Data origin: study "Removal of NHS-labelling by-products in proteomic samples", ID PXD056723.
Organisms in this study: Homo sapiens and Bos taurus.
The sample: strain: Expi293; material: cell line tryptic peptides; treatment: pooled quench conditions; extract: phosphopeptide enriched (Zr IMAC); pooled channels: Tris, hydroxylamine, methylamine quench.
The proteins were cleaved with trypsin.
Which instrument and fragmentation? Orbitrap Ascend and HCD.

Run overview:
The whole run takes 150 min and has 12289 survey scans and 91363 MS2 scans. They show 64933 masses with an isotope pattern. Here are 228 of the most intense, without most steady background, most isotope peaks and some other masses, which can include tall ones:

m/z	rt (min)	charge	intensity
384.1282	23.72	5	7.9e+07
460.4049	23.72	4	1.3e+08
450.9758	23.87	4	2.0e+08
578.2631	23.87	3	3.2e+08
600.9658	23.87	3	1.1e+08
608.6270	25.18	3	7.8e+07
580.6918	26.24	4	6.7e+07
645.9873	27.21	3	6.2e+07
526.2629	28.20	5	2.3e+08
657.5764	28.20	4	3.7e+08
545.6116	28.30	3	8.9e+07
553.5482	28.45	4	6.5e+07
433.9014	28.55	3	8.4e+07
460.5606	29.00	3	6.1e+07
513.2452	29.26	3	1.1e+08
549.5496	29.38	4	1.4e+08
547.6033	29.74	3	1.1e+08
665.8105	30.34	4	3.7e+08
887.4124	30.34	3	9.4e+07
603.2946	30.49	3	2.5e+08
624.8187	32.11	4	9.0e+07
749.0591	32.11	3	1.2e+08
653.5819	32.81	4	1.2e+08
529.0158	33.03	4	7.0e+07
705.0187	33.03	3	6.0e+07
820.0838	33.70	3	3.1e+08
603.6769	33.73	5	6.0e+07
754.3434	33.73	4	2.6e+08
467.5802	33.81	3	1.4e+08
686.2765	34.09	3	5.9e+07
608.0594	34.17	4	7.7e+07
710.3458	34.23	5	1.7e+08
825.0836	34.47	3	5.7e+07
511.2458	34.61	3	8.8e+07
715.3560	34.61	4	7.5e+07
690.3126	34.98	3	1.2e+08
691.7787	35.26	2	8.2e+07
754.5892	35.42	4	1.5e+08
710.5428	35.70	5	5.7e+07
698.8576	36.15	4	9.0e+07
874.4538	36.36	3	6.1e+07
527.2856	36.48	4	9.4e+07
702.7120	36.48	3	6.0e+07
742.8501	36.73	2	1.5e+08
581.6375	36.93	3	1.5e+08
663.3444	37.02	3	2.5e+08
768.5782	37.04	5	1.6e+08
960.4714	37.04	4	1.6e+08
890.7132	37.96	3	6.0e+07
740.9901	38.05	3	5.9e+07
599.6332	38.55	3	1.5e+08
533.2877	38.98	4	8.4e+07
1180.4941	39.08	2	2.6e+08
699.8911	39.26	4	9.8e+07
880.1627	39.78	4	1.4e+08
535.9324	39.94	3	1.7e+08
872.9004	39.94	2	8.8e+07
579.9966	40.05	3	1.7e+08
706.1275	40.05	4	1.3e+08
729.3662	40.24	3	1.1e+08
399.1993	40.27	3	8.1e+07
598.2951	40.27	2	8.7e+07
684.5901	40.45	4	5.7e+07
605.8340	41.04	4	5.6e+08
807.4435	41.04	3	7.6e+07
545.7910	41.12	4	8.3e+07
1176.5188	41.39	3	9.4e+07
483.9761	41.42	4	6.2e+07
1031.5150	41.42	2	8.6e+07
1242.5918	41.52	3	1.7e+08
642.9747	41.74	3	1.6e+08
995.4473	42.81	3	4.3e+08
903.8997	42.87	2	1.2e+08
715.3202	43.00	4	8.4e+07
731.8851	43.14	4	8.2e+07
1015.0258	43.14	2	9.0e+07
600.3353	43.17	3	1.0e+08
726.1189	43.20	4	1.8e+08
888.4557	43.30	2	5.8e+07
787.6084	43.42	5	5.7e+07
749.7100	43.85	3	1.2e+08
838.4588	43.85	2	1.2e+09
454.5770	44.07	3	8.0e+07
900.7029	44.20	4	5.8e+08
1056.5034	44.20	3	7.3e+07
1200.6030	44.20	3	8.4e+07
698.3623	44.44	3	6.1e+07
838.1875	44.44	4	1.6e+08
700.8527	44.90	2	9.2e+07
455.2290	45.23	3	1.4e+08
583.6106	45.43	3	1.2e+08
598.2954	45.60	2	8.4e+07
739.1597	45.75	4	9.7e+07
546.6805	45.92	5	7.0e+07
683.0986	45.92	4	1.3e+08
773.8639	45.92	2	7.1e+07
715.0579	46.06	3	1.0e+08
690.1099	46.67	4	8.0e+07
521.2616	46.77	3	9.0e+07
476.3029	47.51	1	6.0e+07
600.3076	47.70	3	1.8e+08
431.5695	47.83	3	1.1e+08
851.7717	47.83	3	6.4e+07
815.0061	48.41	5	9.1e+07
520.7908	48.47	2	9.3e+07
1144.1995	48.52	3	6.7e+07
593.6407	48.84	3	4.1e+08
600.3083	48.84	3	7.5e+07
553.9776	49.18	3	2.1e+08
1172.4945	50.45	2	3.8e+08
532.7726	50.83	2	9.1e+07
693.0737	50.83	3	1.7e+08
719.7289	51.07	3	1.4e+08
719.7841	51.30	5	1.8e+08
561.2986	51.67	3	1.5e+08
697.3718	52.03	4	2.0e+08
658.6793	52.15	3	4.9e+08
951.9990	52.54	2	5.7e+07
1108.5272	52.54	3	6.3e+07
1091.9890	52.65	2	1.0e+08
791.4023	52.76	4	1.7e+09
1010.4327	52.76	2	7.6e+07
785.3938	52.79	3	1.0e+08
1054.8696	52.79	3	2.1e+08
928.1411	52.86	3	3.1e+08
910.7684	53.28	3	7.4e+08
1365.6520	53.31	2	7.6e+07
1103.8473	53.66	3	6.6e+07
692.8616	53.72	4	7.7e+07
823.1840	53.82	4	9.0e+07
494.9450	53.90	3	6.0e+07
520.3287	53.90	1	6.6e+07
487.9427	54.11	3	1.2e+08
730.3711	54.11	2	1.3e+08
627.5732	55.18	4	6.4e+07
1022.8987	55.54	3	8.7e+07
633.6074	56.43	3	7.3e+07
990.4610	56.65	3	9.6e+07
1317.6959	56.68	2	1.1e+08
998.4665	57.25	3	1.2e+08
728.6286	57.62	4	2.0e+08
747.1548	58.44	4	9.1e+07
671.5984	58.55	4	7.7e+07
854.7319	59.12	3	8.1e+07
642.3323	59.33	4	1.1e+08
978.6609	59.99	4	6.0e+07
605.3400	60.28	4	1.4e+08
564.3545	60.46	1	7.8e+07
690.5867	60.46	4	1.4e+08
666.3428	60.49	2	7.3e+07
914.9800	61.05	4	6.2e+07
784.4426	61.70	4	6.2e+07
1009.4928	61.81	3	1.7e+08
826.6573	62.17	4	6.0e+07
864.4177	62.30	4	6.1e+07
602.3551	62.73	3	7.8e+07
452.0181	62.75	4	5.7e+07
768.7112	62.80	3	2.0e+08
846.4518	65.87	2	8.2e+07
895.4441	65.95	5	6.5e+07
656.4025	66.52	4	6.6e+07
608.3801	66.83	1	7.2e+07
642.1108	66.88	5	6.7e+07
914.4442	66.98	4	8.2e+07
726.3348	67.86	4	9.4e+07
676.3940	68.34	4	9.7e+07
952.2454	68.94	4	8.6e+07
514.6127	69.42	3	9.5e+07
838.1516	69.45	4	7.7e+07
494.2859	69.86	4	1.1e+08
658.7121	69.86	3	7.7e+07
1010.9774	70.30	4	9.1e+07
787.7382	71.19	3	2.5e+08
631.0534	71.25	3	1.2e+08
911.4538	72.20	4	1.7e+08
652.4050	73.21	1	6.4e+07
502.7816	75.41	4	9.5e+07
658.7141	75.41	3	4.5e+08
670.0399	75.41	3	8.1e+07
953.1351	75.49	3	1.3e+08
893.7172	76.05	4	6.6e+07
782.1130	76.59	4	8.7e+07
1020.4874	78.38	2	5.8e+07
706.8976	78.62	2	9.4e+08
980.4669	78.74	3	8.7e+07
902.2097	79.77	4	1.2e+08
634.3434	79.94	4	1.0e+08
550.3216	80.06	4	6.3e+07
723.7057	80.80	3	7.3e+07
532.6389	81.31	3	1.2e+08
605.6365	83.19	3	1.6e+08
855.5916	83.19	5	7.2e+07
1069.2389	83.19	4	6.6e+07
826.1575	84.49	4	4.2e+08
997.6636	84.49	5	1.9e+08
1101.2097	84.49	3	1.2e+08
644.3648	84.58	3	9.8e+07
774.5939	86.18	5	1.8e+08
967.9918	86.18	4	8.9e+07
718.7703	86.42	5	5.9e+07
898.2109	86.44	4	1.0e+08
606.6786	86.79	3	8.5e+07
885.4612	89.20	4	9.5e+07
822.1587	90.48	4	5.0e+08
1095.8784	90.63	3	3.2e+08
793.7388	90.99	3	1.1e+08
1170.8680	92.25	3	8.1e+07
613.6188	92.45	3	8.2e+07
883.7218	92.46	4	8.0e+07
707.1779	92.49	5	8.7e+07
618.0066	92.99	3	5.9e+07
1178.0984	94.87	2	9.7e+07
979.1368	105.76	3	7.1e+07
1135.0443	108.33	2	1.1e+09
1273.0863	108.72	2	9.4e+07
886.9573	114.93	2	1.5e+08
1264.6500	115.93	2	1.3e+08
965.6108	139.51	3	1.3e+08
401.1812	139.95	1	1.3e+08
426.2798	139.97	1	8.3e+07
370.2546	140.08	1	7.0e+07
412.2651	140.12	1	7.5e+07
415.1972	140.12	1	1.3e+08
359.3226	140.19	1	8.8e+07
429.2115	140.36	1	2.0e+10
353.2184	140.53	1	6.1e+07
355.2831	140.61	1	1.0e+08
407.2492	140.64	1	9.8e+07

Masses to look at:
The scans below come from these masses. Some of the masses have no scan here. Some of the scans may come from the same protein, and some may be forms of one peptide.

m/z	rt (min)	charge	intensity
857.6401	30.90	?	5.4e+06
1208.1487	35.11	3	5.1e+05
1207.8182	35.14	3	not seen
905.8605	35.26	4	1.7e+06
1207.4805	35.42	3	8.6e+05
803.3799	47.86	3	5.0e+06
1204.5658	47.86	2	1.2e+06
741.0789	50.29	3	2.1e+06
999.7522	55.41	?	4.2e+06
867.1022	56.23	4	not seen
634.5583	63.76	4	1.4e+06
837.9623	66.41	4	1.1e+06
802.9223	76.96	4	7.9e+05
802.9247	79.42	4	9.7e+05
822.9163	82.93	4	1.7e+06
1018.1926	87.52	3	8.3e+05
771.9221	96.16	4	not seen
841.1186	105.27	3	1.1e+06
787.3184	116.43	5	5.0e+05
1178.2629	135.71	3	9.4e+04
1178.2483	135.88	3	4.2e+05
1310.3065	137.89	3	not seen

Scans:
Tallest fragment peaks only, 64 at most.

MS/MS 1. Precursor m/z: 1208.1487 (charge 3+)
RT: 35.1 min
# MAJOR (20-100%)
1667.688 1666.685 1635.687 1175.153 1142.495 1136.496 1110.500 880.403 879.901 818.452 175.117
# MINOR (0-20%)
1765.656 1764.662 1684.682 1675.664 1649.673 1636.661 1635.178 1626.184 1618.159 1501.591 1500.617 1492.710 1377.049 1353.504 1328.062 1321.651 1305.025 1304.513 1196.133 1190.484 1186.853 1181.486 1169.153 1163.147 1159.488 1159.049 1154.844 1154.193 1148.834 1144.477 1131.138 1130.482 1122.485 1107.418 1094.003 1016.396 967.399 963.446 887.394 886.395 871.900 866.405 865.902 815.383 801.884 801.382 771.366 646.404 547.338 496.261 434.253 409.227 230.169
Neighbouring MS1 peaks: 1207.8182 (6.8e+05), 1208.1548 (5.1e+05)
Peptide call: [+304.2071]-ELVGDTGSQEGDHEPS[+79.9663]GS[+79.9663]ETEEDTSSSPHR at M+2
Reliability: 45%
Close rivals: [+304.2071]-ELVGDTGSQEGDHEPS[+79.9663]GSET[+79.9663]EEDTSSSPHR at M+2, 30%; [+304.2071]-ELVGDTGSQEGDHEPSGS[+79.9663]ET[+79.9663]EEDTSSSPHR at M+2, 10%; other, 15%
Source protein: Small integral membrane protein 13 (SMIM13, P0DJ93)
Assigned peaks (top candidate): 175.12 is y_1, 409.23 is y_3, 434.25 is b_1, 496.26 is y_4, 547.34 is b_2, 646.40 is b_3, 771.37 is y_7, 815.38 is b_13++, 818.45 is b_5, 879.90 is b_14++, 880.40 is b_14++ 13C, 886.40 is y_8, 887.39 is y_8 13C, 1144.48 is y_10, 1492.71 is b_12, 1500.62 is y_14-H3PO4, 1764.66 is y_16-H3PO4, 1765.66 is y_16-H3PO4 13C

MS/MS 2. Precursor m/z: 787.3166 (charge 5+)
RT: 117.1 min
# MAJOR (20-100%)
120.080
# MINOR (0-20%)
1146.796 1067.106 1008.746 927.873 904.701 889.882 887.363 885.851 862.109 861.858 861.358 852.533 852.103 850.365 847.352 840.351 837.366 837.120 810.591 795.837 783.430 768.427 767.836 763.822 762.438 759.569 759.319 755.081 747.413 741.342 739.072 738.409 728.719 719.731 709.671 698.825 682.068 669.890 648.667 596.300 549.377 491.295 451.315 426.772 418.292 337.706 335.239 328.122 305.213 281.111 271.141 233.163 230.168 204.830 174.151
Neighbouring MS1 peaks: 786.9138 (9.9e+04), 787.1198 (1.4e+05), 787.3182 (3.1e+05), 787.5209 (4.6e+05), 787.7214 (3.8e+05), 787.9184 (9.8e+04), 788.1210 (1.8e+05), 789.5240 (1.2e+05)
Peptide call: unknown

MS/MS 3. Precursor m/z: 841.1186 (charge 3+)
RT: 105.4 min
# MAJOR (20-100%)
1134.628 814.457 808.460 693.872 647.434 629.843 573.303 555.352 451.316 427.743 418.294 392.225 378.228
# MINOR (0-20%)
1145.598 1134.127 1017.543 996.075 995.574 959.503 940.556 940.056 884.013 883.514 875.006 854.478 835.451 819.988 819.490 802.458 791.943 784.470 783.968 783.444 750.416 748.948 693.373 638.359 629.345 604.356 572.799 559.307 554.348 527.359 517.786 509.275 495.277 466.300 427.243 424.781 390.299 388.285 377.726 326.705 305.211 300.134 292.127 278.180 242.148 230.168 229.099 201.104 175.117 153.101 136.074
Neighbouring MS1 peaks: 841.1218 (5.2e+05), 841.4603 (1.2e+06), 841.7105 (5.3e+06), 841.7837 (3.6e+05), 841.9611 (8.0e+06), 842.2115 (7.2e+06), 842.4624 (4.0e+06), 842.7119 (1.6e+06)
Peptide call: [+304.2071]-LADFGVAGQLTDT[+79.9663]QIK[+304.2071]R
Reliability: 85%
Close rivals: [+304.2071]-LADFGVAGQLT[+79.9663]DTQIK[+304.2071]R, 5%
Source protein: Serine/threonine-protein kinase 26 (STK26, Q9P289) (or a close relative)
Assigned peaks (top candidate): 175.12 is y_1, 305.21 is whole tag, 390.30 is a_1, 418.29 is b_1, 424.78 is y_4++, 466.30 is y_5-H3PO4++, 572.80 is y_6++, 604.36 is b_3, 835.45 is parent-NH3+++, 959.50 is y_14++

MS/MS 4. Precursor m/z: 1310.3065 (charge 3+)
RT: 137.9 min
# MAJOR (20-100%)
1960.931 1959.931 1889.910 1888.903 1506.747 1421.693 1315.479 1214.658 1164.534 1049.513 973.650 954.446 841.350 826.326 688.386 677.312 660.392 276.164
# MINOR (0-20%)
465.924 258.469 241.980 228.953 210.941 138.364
Peptide call: [+304.2071]-SQS[+79.9663]VPASTGLGWGSGLVAPLQEGSIDSTLAGTQDTR at M+1
Reliability: 50%
Close rivals: [+304.2071]-S[+79.9663]QSVPASTGLGWGSGLVAPLQEGSIDSTLAGTQDTR at M+1, 35%; other, 15%
Source protein: Neurobeachin-like protein 2 (NBEAL2, Q6ZNJ1)
Assigned peaks (top candidate): 276.16 is y_2, 677.31 is y_6, 688.39 is b_4-H3PO4, 954.45 is b_6, 1049.51 is y_10, 1164.53 is y_11, 1214.66 is b_10-H3PO4, 1421.69 is y_14, 1888.90 is y_18, 1889.91 is y_18 13C, 1959.93 is y_19, 1960.93 is y_19 13C

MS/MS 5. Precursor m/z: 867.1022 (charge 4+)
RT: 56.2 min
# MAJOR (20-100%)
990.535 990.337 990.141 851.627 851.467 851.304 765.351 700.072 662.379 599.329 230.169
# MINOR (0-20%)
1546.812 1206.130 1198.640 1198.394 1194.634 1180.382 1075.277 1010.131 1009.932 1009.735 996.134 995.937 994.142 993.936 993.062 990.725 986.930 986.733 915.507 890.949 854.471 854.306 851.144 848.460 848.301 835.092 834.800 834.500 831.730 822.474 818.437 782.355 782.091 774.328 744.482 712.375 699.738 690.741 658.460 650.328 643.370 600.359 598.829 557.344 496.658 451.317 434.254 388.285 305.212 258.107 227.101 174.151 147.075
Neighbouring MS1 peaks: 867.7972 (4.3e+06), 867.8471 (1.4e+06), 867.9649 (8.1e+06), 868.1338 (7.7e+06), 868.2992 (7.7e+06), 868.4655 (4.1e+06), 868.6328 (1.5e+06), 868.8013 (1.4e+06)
Peptide call: unknown

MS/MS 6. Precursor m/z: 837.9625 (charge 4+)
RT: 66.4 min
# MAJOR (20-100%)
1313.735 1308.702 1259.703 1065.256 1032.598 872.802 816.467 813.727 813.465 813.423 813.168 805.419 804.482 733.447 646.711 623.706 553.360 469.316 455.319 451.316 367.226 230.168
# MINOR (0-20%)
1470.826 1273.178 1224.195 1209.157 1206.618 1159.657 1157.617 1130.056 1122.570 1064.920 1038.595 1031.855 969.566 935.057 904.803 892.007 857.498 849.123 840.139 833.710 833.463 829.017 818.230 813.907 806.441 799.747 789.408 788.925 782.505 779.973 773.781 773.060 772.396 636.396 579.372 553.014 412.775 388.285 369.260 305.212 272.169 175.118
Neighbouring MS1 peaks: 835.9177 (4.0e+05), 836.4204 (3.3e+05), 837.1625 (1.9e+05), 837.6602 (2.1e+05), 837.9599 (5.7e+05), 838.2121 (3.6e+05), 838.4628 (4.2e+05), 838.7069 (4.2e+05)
Peptide call: [+304.2071]-K[+304.2071]SLPAPVAQRPDS[+79.9663]PGGGLQAPGQK[+304.2071]
Reliability: 99%
Source protein: Intracellular hyaluronan-binding protein 4 (HABP4, Q5JVS0)
Assigned peaks: 305.21 is whole tag, 367.23 is y_4++, 369.26 is b_1++, 412.78 is b_2++, 451.32 is y_1, 469.32 is b_3++, 553.01 is b_10+++, 553.36 is b_5++, 579.37 is y_2, 623.71 is b_12+++, 636.40 is y_3, 733.45 is y_4, 772.40 is y_20+++, 804.48 is y_5, 806.44 is b_18+++, 813.47 is parent-H3PO4++++, 829.02 is b_10++, 833.46 is parent-H2O++++, 833.71 is parent-NH3++++, 849.12 is b_19+++, 872.80 is b_20+++, 935.06 is b_12++, 969.57 is b_13-H3PO4++, 1122.57 is y_19++, 1157.62 is y_21-H3PO4++, 1159.66 is y_9, 1206.62 is y_21++, 1209.16 is b_18++, 1224.20 is b_19-H3PO4++, 1259.70 is b_20-H3PO4++, 1273.18 is b_19++, 1308.70 is b_20++, 1313.74 is y_11

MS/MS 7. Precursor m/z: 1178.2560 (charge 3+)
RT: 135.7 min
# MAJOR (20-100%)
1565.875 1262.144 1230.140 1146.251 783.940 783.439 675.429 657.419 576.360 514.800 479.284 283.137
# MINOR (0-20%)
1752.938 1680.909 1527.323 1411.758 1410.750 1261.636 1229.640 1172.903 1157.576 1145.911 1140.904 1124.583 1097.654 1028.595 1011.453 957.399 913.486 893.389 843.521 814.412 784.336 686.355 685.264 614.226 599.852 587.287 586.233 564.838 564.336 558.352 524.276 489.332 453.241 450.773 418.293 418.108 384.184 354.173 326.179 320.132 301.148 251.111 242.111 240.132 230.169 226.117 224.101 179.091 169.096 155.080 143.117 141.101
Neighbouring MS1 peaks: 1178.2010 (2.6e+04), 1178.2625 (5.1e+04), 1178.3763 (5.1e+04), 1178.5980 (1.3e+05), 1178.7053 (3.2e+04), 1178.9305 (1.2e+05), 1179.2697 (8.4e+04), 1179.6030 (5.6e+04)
Peptide call: [+42.0106]-AHS[+79.9663]PVAVQVPGM[+15.9949]QNNIADPEELFTK[+304.2071]LER
Reliability: 90%
Source protein: Serine/threonine-protein kinase 26 (STK26, Q9P289)
Assigned peaks: 251.11 is b_2, 320.13 is b_3-H3PO4, 418.11 is b_3, 586.23 is a_5, 587.29 is b_6-H3PO4, 614.23 is b_5, 657.42 is K[+304.2071]LE-H2O internal, 675.43 is K[+304.2071]LE internal, 685.26 is b_6, 686.36 is b_7-H3PO4, 783.44 is y_10++, 783.94 is y_10++ 13C, 784.34 is b_7, 814.41 is b_8-H3PO4, 913.49 is b_9-H3PO4, 1011.45 is b_9, 1097.65 is y_6, 1229.64 is y_19-CH4SO++, 1230.14 is y_19-CH4SO++ 13C, 1261.64 is y_19++, 1565.88 is y_10, 1680.91 is y_11

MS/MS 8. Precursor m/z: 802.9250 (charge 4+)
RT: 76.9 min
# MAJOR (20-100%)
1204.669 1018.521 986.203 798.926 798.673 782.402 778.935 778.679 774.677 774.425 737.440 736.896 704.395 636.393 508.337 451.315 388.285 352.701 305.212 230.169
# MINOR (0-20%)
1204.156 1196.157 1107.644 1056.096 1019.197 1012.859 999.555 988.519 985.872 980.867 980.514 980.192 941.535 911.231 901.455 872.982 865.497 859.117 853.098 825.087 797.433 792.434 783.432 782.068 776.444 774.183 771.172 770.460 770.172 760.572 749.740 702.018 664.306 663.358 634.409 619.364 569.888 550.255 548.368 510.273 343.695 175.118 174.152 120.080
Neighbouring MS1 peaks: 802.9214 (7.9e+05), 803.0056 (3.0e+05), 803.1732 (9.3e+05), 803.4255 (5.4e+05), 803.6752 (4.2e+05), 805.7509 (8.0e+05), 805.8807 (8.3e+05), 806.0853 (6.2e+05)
Peptide call: [+304.2071]-RSSS[+79.9663]PAELDLK[+304.2071]DDLQQTQGK[+304.2071]
Reliability: 80%
Close rivals: [+304.2071]-RSS[+79.9663]SPAELDLK[+304.2071]DDLQQTQGK[+304.2071], 5%; other, 15%
Source protein: Ral GTPase-activating protein subunit alpha-2 (RALGAPA2, Q2PPJ7)
Assigned peaks (top candidate): 305.21 is whole tag, 352.70 is b_4-H3PO4++, 451.32 is y_1, 508.34 is y_2, 550.26 is b_7++, 619.36 is y_3-NH3, 636.39 is y_3, 663.36 is K[+304.2071]DD internal, 664.31 is b_9++, 704.40 is b_4-H3PO4, 737.44 is y_4, 776.44 is DLK[+304.2071]D internal, 782.07 is b_15+++, 782.40 is b_15+++ 13C, 798.67 is parent-NH3++++, 798.93 is parent-NH3++++ 13C, 865.50 is y_5, 941.54 is y_11++, 1204.16 is y_16++

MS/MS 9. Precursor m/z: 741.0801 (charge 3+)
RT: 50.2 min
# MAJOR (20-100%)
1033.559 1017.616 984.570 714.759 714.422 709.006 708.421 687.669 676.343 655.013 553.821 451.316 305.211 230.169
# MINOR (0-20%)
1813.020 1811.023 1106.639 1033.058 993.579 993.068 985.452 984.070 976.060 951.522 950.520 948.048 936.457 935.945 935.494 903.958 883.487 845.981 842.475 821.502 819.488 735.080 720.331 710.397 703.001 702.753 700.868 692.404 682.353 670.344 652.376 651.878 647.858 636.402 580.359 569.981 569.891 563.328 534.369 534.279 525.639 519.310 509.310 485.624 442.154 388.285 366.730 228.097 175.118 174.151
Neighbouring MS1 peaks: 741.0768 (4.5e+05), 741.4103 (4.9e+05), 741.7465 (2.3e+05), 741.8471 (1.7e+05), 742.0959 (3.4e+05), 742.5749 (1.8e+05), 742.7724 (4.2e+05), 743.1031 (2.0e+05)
Peptide call: [+304.2071]-GGDAK[+304.2071]S[+79.9663]PVLQEK[+304.2071]
Reliability: 99%
Source protein: Zinc finger protein 316 (ZNF316, A6NFI3)
Assigned peaks: 305.21 is whole tag, 451.32 is y_1, 509.31 is y_6++, 519.31 is b_5++, 534.28 is b_3, 553.82 is b_6-H3PO4++, 563.33 is y_2-NH3, 580.36 is y_2, 651.88 is b_8-H3PO4++, 652.38 is b_8-H3PO4++ 13C, 700.87 is b_8++, 708.42 is y_3, 735.08 is parent-H2O+++, 821.50 is y_4, 1017.62 is y_6, 1106.64 is b_6-H3PO4

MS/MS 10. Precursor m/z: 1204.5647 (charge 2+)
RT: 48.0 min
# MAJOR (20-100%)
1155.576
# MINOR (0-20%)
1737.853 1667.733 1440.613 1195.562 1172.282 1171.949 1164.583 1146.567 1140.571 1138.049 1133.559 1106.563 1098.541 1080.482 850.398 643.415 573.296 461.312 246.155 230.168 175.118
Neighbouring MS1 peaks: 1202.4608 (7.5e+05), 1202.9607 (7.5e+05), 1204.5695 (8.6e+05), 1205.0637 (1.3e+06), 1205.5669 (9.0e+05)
Peptide call: [+304.2071]-RIS[+79.9663]QVSSGETEYNPTEAR
Reliability: 90%
Source protein: Neurobeachin-like protein 2 (NBEAL2, Q6ZNJ1)
Assigned peaks: 175.12 is y_1, 246.16 is y_2, 461.31 is b_1, 573.30 is y_5, 643.42 is b_3-H3PO4, 850.40 is y_7, 1080.48 is y_9, 1155.58 is parent-H3PO4++, 1195.56 is parent-H2O++, 1440.61 is y_13, 1667.73 is y_15, 1737.85 is b_13-H3PO4

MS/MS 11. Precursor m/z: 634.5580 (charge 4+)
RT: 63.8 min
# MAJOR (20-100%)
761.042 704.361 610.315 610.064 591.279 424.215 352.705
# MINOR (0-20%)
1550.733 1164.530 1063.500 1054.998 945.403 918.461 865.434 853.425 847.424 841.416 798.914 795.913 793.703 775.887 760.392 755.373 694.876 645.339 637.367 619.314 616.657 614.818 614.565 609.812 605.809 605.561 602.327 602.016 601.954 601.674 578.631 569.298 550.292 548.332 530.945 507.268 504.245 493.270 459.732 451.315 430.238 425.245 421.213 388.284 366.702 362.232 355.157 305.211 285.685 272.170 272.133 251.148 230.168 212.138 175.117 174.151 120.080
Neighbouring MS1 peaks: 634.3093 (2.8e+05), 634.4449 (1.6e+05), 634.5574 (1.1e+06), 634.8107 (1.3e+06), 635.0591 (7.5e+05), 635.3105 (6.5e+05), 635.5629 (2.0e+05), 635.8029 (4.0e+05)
Peptide call: [+304.2071]-GMGS[+79.9663]LDAMDK[+304.2071]HLSSQNR
Reliability: 99%
Source protein: Inosine-5'-monophosphate dehydrogenase 2 (IMPDH2, P12268)
Assigned peaks: 175.12 is y_1, 251.15 is HL internal, 272.13 is y_2-NH3, 305.21 is whole tag, 362.23 is b_1, 421.21 is y_7++, 425.25 is y_8+++, 493.27 is b_2, 504.25 is y_4, 507.27 is y_10+++, 530.95 is y_11+++, 548.33 is DK[+304.2071] internal, 550.29 is b_3, 591.28 is y_5, 610.06 is parent-H3PO4++++, 610.32 is parent-H3PO4++++ 13C, 619.31 is b_4-H3PO4, 637.37 is y_8++, 694.88 is y_9++, 704.36 is y_6, 760.39 is y_10++, 795.91 is y_11++, 798.91 is b_10-H3PO4++, 841.42 is y_7, 847.42 is b_6-H3PO4, 853.43 is y_12++, 918.46 is b_7-H3PO4, 945.40 is b_6, 1164.53 is b_9-H3PO4

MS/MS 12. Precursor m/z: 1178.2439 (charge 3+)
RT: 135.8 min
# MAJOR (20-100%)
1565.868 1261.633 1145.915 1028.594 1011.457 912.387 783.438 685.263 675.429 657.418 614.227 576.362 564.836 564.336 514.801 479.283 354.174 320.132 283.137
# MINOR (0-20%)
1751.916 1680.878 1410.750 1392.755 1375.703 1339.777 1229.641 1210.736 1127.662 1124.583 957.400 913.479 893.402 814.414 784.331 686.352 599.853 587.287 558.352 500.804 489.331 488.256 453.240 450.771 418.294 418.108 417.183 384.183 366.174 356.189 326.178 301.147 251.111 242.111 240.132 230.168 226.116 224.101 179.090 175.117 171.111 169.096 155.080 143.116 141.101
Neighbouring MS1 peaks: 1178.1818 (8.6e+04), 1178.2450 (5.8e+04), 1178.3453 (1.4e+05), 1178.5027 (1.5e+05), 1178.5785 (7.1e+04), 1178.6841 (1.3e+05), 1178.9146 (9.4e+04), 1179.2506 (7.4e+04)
The same precursor as scan 7 and at about the same time. The peaks in common include scan 7's b_3, b_5, b_6, b_7, b_9, y_10, y_10++ and y_19++.
Peptide call: [+42.0106]-AHS[+79.9663]PVAVQVPGM[+15.9949]QNNIADPEELFTK[+304.2071]LER
Reliability: 90%
Source protein: Serine/threonine-protein kinase 26 (STK26, Q9P289)
Assigned peaks: 175.12 is y_1, 251.11 is b_2, 320.13 is b_3-H3PO4, 417.18 is b_4-H3PO4, 418.11 is b_3, 587.29 is b_6-H3PO4, 614.23 is b_5, 657.42 is K[+304.2071]LE-H2O internal, 675.43 is K[+304.2071]LE internal, 685.26 is b_6, 686.35 is b_7-H3PO4, 783.44 is y_10++, 784.33 is b_7, 814.41 is b_8-H3PO4, 912.39 is b_8, 913.48 is b_9-H3PO4, 1011.46 is b_9, 1210.74 is y_7, 1229.64 is y_19-CH4SO++, 1261.63 is y_19++, 1339.78 is y_8, 1565.87 is y_10

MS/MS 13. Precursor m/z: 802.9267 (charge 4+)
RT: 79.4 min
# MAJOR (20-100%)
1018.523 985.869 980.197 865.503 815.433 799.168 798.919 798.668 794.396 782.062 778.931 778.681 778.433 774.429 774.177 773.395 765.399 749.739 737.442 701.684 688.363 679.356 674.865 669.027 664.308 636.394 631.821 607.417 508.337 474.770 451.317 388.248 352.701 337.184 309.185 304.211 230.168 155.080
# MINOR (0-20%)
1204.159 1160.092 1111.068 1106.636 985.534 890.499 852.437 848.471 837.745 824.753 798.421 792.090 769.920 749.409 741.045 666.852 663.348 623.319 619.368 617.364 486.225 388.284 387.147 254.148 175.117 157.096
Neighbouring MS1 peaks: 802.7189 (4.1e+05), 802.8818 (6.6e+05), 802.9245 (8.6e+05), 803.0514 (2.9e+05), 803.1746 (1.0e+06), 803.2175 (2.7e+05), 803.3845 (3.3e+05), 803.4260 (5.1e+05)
Peptide call: [+304.2071]-RSS[+79.9663]SPAELDLK[+304.2071]DDLQQTQGK[+304.2071]
Reliability: 45%
Close rivals: [+304.2071]-RSSS[+79.9663]PAELDLK[+304.2071]DDLQQTQGK[+304.2071], 35%; [+304.2071]-RS[+79.9663]SSPAELDLK[+304.2071]DDLQQTQGK[+304.2071], 15%
Source protein: Ral GTPase-activating protein subunit alpha-2 (RALGAPA2, Q2PPJ7)
Assigned peaks (top candidate): 309.19 is b_3-H3PO4++, 352.70 is b_4-H3PO4++, 451.32 is y_1, 486.23 is QQTQ internal, 508.34 is y_2, 617.36 is b_3-H3PO4, 619.37 is y_3-NH3, 636.39 is y_3, 663.35 is b_12+++, 664.31 is b_9++, 701.68 is b_13+++, 737.44 is y_4, 778.43 is parent-H3PO4++++, 778.68 is parent-H3PO4++++ 13C, 778.93 is parent-H3PO4++++ 13C2, 782.06 is b_15+++, 798.42 is parent-H2O++++, 798.67 is parent-NH3++++, 798.92 is parent-NH3++++ 13C, 799.17 is parent-NH3++++ 13C2, 824.75 is b_16+++, 848.47 is y_5-NH3, 865.50 is y_5, 1106.64 is y_7, 1204.16 is y_16++

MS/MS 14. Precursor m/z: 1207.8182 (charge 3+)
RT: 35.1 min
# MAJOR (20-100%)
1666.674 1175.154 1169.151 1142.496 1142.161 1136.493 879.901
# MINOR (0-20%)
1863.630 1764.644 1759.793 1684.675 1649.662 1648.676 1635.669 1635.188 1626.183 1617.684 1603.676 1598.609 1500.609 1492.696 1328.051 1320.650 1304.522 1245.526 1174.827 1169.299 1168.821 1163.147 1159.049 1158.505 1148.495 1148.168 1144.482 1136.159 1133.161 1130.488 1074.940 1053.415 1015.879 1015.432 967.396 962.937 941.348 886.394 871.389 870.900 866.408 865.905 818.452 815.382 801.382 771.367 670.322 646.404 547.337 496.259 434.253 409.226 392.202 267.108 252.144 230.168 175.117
Peptide call: [+304.2071]-ELVGDTGSQEGDHEPS[+79.9663]GS[+79.9663]ETEEDTSSSPHR at M+1
Reliability: 98%
Source protein: Small integral membrane protein 13 (SMIM13, P0DJ93)
Assigned peaks: 175.12 is y_1, 392.20 is y_3-NH3, 409.23 is y_3, 434.25 is b_1, 496.26 is y_4, 547.34 is b_2, 646.40 is b_3, 670.32 is y_6, 771.37 is y_7, 815.38 is b_13++, 818.45 is b_5, 870.90 is b_14-H2O++, 871.39 is b_14-NH3++, 879.90 is b_14++, 886.39 is y_8, 962.94 is b_16-H3PO4++, 1015.43 is y_9, 1015.88 is y_18-H3PO4++, 1074.94 is b_18-H3PO4++, 1144.48 is y_10, 1174.83 is parent-H3PO4+++, 1175.15 is parent-H3PO4+++ 13C, 1245.53 is y_11, 1320.65 is b_10, 1492.70 is b_12, 1500.61 is y_14-H3PO4, 1764.64 is y_16-H3PO4

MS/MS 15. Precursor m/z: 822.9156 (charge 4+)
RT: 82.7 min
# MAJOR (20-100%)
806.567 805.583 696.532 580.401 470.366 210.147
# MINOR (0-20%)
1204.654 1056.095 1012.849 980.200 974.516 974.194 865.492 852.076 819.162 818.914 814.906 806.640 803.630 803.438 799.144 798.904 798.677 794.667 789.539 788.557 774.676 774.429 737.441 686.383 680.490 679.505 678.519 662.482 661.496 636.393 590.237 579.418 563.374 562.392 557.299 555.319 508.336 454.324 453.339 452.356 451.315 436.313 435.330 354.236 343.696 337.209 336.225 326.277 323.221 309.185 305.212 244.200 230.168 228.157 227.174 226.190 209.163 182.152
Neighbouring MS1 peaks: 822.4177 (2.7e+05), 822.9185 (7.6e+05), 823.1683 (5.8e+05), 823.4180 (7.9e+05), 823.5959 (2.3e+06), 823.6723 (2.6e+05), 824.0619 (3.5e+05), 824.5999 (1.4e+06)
Peptide call: [+304.2071]-RSS[+79.9663]S[+79.9663]PAELDLK[+304.2071]DDLQQTQGK[+304.2071]
Reliability: 50%
Close rivals: [+304.2071]-RS[+79.9663]SS[+79.9663]PAELDLK[+304.2071]DDLQQTQGK[+304.2071], 35%
Source protein: Ral GTPase-activating protein subunit alpha-2 (RALGAPA2, Q2PPJ7)
Assigned peaks (top candidate): 305.21 is whole tag, 309.19 is b_3-H3PO4++, 451.32 is y_1, 508.34 is y_2, 590.24 is b_7++, 636.39 is y_3, 737.44 is y_4, 865.49 is y_5

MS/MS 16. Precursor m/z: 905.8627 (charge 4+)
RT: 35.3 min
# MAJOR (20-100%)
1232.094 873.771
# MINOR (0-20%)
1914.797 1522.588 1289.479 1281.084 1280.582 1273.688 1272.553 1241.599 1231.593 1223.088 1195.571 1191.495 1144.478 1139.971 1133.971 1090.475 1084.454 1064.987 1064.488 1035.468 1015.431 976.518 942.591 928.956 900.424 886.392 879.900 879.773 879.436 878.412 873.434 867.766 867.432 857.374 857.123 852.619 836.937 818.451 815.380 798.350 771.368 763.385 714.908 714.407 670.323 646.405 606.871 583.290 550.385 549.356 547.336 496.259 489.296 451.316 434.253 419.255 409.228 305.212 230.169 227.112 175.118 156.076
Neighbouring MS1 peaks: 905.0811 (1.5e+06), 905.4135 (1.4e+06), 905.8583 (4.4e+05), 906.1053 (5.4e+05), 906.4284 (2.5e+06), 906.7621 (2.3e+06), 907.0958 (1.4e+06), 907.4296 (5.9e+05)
Peptide call: [+304.2071]-ELVGDTGSQEGDHEPS[+79.9663]GS[+79.9663]ETEEDTSSSPHR
Reliability: 55%
Close rivals: [+304.2071]-ELVGDTGSQEGDHEPSGS[+79.9663]ET[+79.9663]EEDTSSSPHR, 25%; [+304.2071]-ELVGDTGSQEGDHEPS[+79.9663]GSET[+79.9663]EEDTSSSPHR, 15%
Source protein: Small integral membrane protein 13 (SMIM13, P0DJ93)
Assigned peaks (top candidate): 175.12 is y_1, 305.21 is whole tag, 409.23 is y_3, 434.25 is b_1, 496.26 is y_4, 547.34 is b_2, 583.29 is y_5, 646.41 is b_3, 670.32 is y_6, 771.37 is y_7, 815.38 is b_13++, 818.45 is b_5, 879.90 is b_14++, 886.39 is y_8, 976.52 is b_7, 1015.43 is y_9, 1144.48 is y_10

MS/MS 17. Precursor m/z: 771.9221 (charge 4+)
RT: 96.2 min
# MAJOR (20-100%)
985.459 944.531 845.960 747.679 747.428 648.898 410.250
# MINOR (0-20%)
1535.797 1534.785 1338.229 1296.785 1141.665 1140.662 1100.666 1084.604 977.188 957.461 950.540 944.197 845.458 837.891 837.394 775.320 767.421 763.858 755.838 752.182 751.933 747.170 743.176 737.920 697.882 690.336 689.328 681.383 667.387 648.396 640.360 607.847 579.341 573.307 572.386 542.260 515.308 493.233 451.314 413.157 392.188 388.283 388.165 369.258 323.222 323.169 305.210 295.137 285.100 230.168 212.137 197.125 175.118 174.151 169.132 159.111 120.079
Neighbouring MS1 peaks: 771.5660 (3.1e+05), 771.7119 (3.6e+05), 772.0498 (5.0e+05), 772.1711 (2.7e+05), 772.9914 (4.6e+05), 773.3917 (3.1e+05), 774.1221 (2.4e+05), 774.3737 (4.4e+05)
Peptide call: [+304.2071]-K[+304.2071]YEQGFITDPVVLS[+79.9663]PK[+304.2071]DR
Reliability: 99%
Source protein: Inosine-5'-monophosphate dehydrogenase 2 (IMPDH2, P12268)
Assigned peaks: 120.08 is F immonium, 175.12 is y_1, 305.21 is whole tag, 369.26 is b_1++, 410.25 is y_4++, 515.31 is b_3++, 579.34 is b_4++, 607.85 is b_5++, 648.90 is y_9-H3PO4++, 681.38 is b_6++, 697.88 is y_9++, 737.92 is b_7++, 747.43 is parent-H3PO4++++, 747.68 is parent-H3PO4++++ 13C, 767.42 is parent-H2O++++, 845.96 is b_9++, 1084.60 is b_14-H3PO4++, 1100.67 is y_7-H3PO4, 1296.79 is y_9-H3PO4

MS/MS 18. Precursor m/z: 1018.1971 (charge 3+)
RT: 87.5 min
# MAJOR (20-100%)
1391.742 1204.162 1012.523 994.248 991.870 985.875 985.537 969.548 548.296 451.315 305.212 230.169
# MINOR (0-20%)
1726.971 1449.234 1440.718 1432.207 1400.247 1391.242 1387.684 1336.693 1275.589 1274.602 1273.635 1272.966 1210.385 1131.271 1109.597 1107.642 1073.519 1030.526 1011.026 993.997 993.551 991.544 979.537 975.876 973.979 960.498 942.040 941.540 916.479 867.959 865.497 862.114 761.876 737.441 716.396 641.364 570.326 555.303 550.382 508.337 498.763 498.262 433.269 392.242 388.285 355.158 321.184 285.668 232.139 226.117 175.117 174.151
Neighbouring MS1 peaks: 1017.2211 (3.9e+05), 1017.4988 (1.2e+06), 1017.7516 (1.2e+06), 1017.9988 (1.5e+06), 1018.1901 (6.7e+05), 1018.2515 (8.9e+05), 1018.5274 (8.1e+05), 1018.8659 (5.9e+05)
Peptide call: [+304.2071]-SSS[+79.9663]PAELDLK[+304.2071]DDLQQTQGK[+304.2071]
Reliability: 90%
Close rivals: [+304.2071]-SS[+79.9663]SPAELDLK[+304.2071]DDLQQTQGK[+304.2071], 10%
Source protein: Ral GTPase-activating protein subunit alpha-2 (RALGAPA2, Q2PPJ7)
Assigned peaks (top candidate): 305.21 is whole tag, 392.24 is b_1, 451.32 is y_1, 508.34 is y_2, 548.30 is b_3-H3PO4, 737.44 is y_4, 865.50 is y_5, 941.54 is y_11++, 942.04 is y_11++ 13C, 973.98 is b_12++, 985.54 is parent-H3PO4+++, 985.88 is parent-H3PO4+++ 13C, 993.55 is y_6, 1012.52 is parent-NH3+++, 1030.53 is b_13++, 1073.52 is b_8-H3PO4, 1109.60 is b_15-H3PO4++, 1204.16 is y_16++, 1336.69 is y_9

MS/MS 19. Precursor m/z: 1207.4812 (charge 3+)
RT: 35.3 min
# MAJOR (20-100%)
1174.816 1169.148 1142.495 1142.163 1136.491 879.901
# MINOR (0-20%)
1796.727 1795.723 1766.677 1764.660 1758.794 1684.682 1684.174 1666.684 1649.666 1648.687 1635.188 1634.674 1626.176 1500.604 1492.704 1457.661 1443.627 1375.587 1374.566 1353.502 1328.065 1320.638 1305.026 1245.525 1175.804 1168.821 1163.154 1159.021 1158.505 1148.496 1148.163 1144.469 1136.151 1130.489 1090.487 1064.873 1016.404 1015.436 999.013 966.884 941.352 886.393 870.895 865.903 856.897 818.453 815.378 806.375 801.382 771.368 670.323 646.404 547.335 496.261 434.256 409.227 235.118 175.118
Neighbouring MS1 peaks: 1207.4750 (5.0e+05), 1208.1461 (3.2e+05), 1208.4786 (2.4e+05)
Peptide call: [+304.2071]-ELVGDTGSQEGDHEPS[+79.9663]GS[+79.9663]ETEEDTSSSPHR
Reliability: 99%
Source protein: Small integral membrane protein 13 (SMIM13, P0DJ93)
Assigned peaks: 175.12 is y_1, 409.23 is y_3, 434.26 is b_1, 496.26 is y_4, 547.34 is b_2, 646.40 is b_3, 670.32 is y_6, 771.37 is y_7, 806.38 is b_13-H2O++, 815.38 is b_13++, 818.45 is b_5, 870.90 is b_14-H2O++, 879.90 is b_14++, 886.39 is y_8, 1015.44 is y_9, 1064.87 is y_18++, 1144.47 is y_10, 1174.82 is parent-H3PO4+++, 1245.53 is y_11, 1320.64 is b_10, 1374.57 is y_12, 1492.70 is b_12, 1500.60 is y_14-H3PO4, 1758.79 is b_14, 1764.66 is y_16-H3PO4

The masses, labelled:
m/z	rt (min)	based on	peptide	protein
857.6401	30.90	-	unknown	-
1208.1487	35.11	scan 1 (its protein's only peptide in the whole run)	[+304.2071]-ELVGDTGSQEGDHEPS[+79.9663]GS[+79.9663]ETEEDTSSSPHR at M+2 (site uncertain)	SMIM13 (rests on one peptide)
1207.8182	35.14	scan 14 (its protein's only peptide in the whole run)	[+304.2071]-ELVGDTGSQEGDHEPS[+79.9663]GS[+79.9663]ETEEDTSSSPHR at M+1	SMIM13 (rests on one peptide)
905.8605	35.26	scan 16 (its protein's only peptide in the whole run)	[+304.2071]-ELVGDTGSQEGDHEPS[+79.9663]GS[+79.9663]ETEEDTSSSPHR (site uncertain)	SMIM13 (rests on one peptide)
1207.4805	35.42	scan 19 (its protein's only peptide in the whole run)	[+304.2071]-ELVGDTGSQEGDHEPS[+79.9663]GS[+79.9663]ETEEDTSSSPHR	SMIM13 (rests on one peptide)
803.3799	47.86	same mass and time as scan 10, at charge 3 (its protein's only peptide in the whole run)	[+304.2071]-RIS[+79.9663]QVSSGETEYNPTEAR	NBEAL2 (rests on one peptide)
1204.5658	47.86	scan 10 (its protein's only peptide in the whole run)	[+304.2071]-RIS[+79.9663]QVSSGETEYNPTEAR	NBEAL2 (rests on one peptide)
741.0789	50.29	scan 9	[+304.2071]-GGDAK[+304.2071]S[+79.9663]PVLQEK[+304.2071]	ZNF316
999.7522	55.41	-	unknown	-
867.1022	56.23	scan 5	unknown	-
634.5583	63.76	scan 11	[+304.2071]-GMGS[+79.9663]LDAMDK[+304.2071]HLSSQNR	IMPDH2
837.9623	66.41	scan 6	[+304.2071]-K[+304.2071]SLPAPVAQRPDS[+79.9663]PGGGLQAPGQK[+304.2071]	HABP4
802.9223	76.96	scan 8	[+304.2071]-RSSS[+79.9663]PAELDLK[+304.2071]DDLQQTQGK[+304.2071] (site uncertain)	RALGAPA2
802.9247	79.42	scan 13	[+304.2071]-RSS[+79.9663]SPAELDLK[+304.2071]DDLQQTQGK[+304.2071] (site uncertain)	RALGAPA2
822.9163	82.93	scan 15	[+304.2071]-RSS[+79.9663]S[+79.9663]PAELDLK[+304.2071]DDLQQTQGK[+304.2071] (site uncertain)	RALGAPA2
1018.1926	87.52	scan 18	[+304.2071]-SSS[+79.9663]PAELDLK[+304.2071]DDLQQTQGK[+304.2071] (site uncertain)	RALGAPA2
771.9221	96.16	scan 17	[+304.2071]-K[+304.2071]YEQGFITDPVVLS[+79.9663]PK[+304.2071]DR	IMPDH2
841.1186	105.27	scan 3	[+304.2071]-LADFGVAGQLTDT[+79.9663]QIK[+304.2071]R (site uncertain)	STK26 (or a close relative)
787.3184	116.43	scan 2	unknown	-
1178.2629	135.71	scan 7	[+42.0106]-AHS[+79.9663]PVAVQVPGM[+15.9949]QNNIADPEELFTK[+304.2071]LER	STK26
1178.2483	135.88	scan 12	[+42.0106]-AHS[+79.9663]PVAVQVPGM[+15.9949]QNNIADPEELFTK[+304.2071]LER	STK26
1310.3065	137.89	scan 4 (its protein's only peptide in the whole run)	[+304.2071]-SQS[+79.9663]VPASTGLGWGSGLVAPLQEGSIDSTLAGTQDTR at M+1 (site uncertain)	NBEAL2 (rests on one peptide)

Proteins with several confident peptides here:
- Scans 3, 7 and 12: 2 peptides of Serine/threonine-protein kinase 26 (STK26, Q9P289). These scans cover residues 2-29 and 160-176 of its 416 residues. 1 of the peptides could also come from a close relative.
- Scans 4 and 10: 2 peptides of Neurobeachin-like protein 2 (NBEAL2, Q6ZNJ1). These scans cover residues 757-792 and 2737-2754 of its 2754 residues.
- Scans 8, 13, 15 and 18: 2 peptides of Ral GTPase-activating protein subunit alpha-2 (RALGAPA2, Q2PPJ7). These scans cover residues 818-837 of its 1873 residues.
- Scans 11 and 17: 2 peptides of Inosine-5'-monophosphate dehydrogenase 2 (IMPDH2, P12268). These scans cover residues 109-126 and 413-429 of its 514 residues.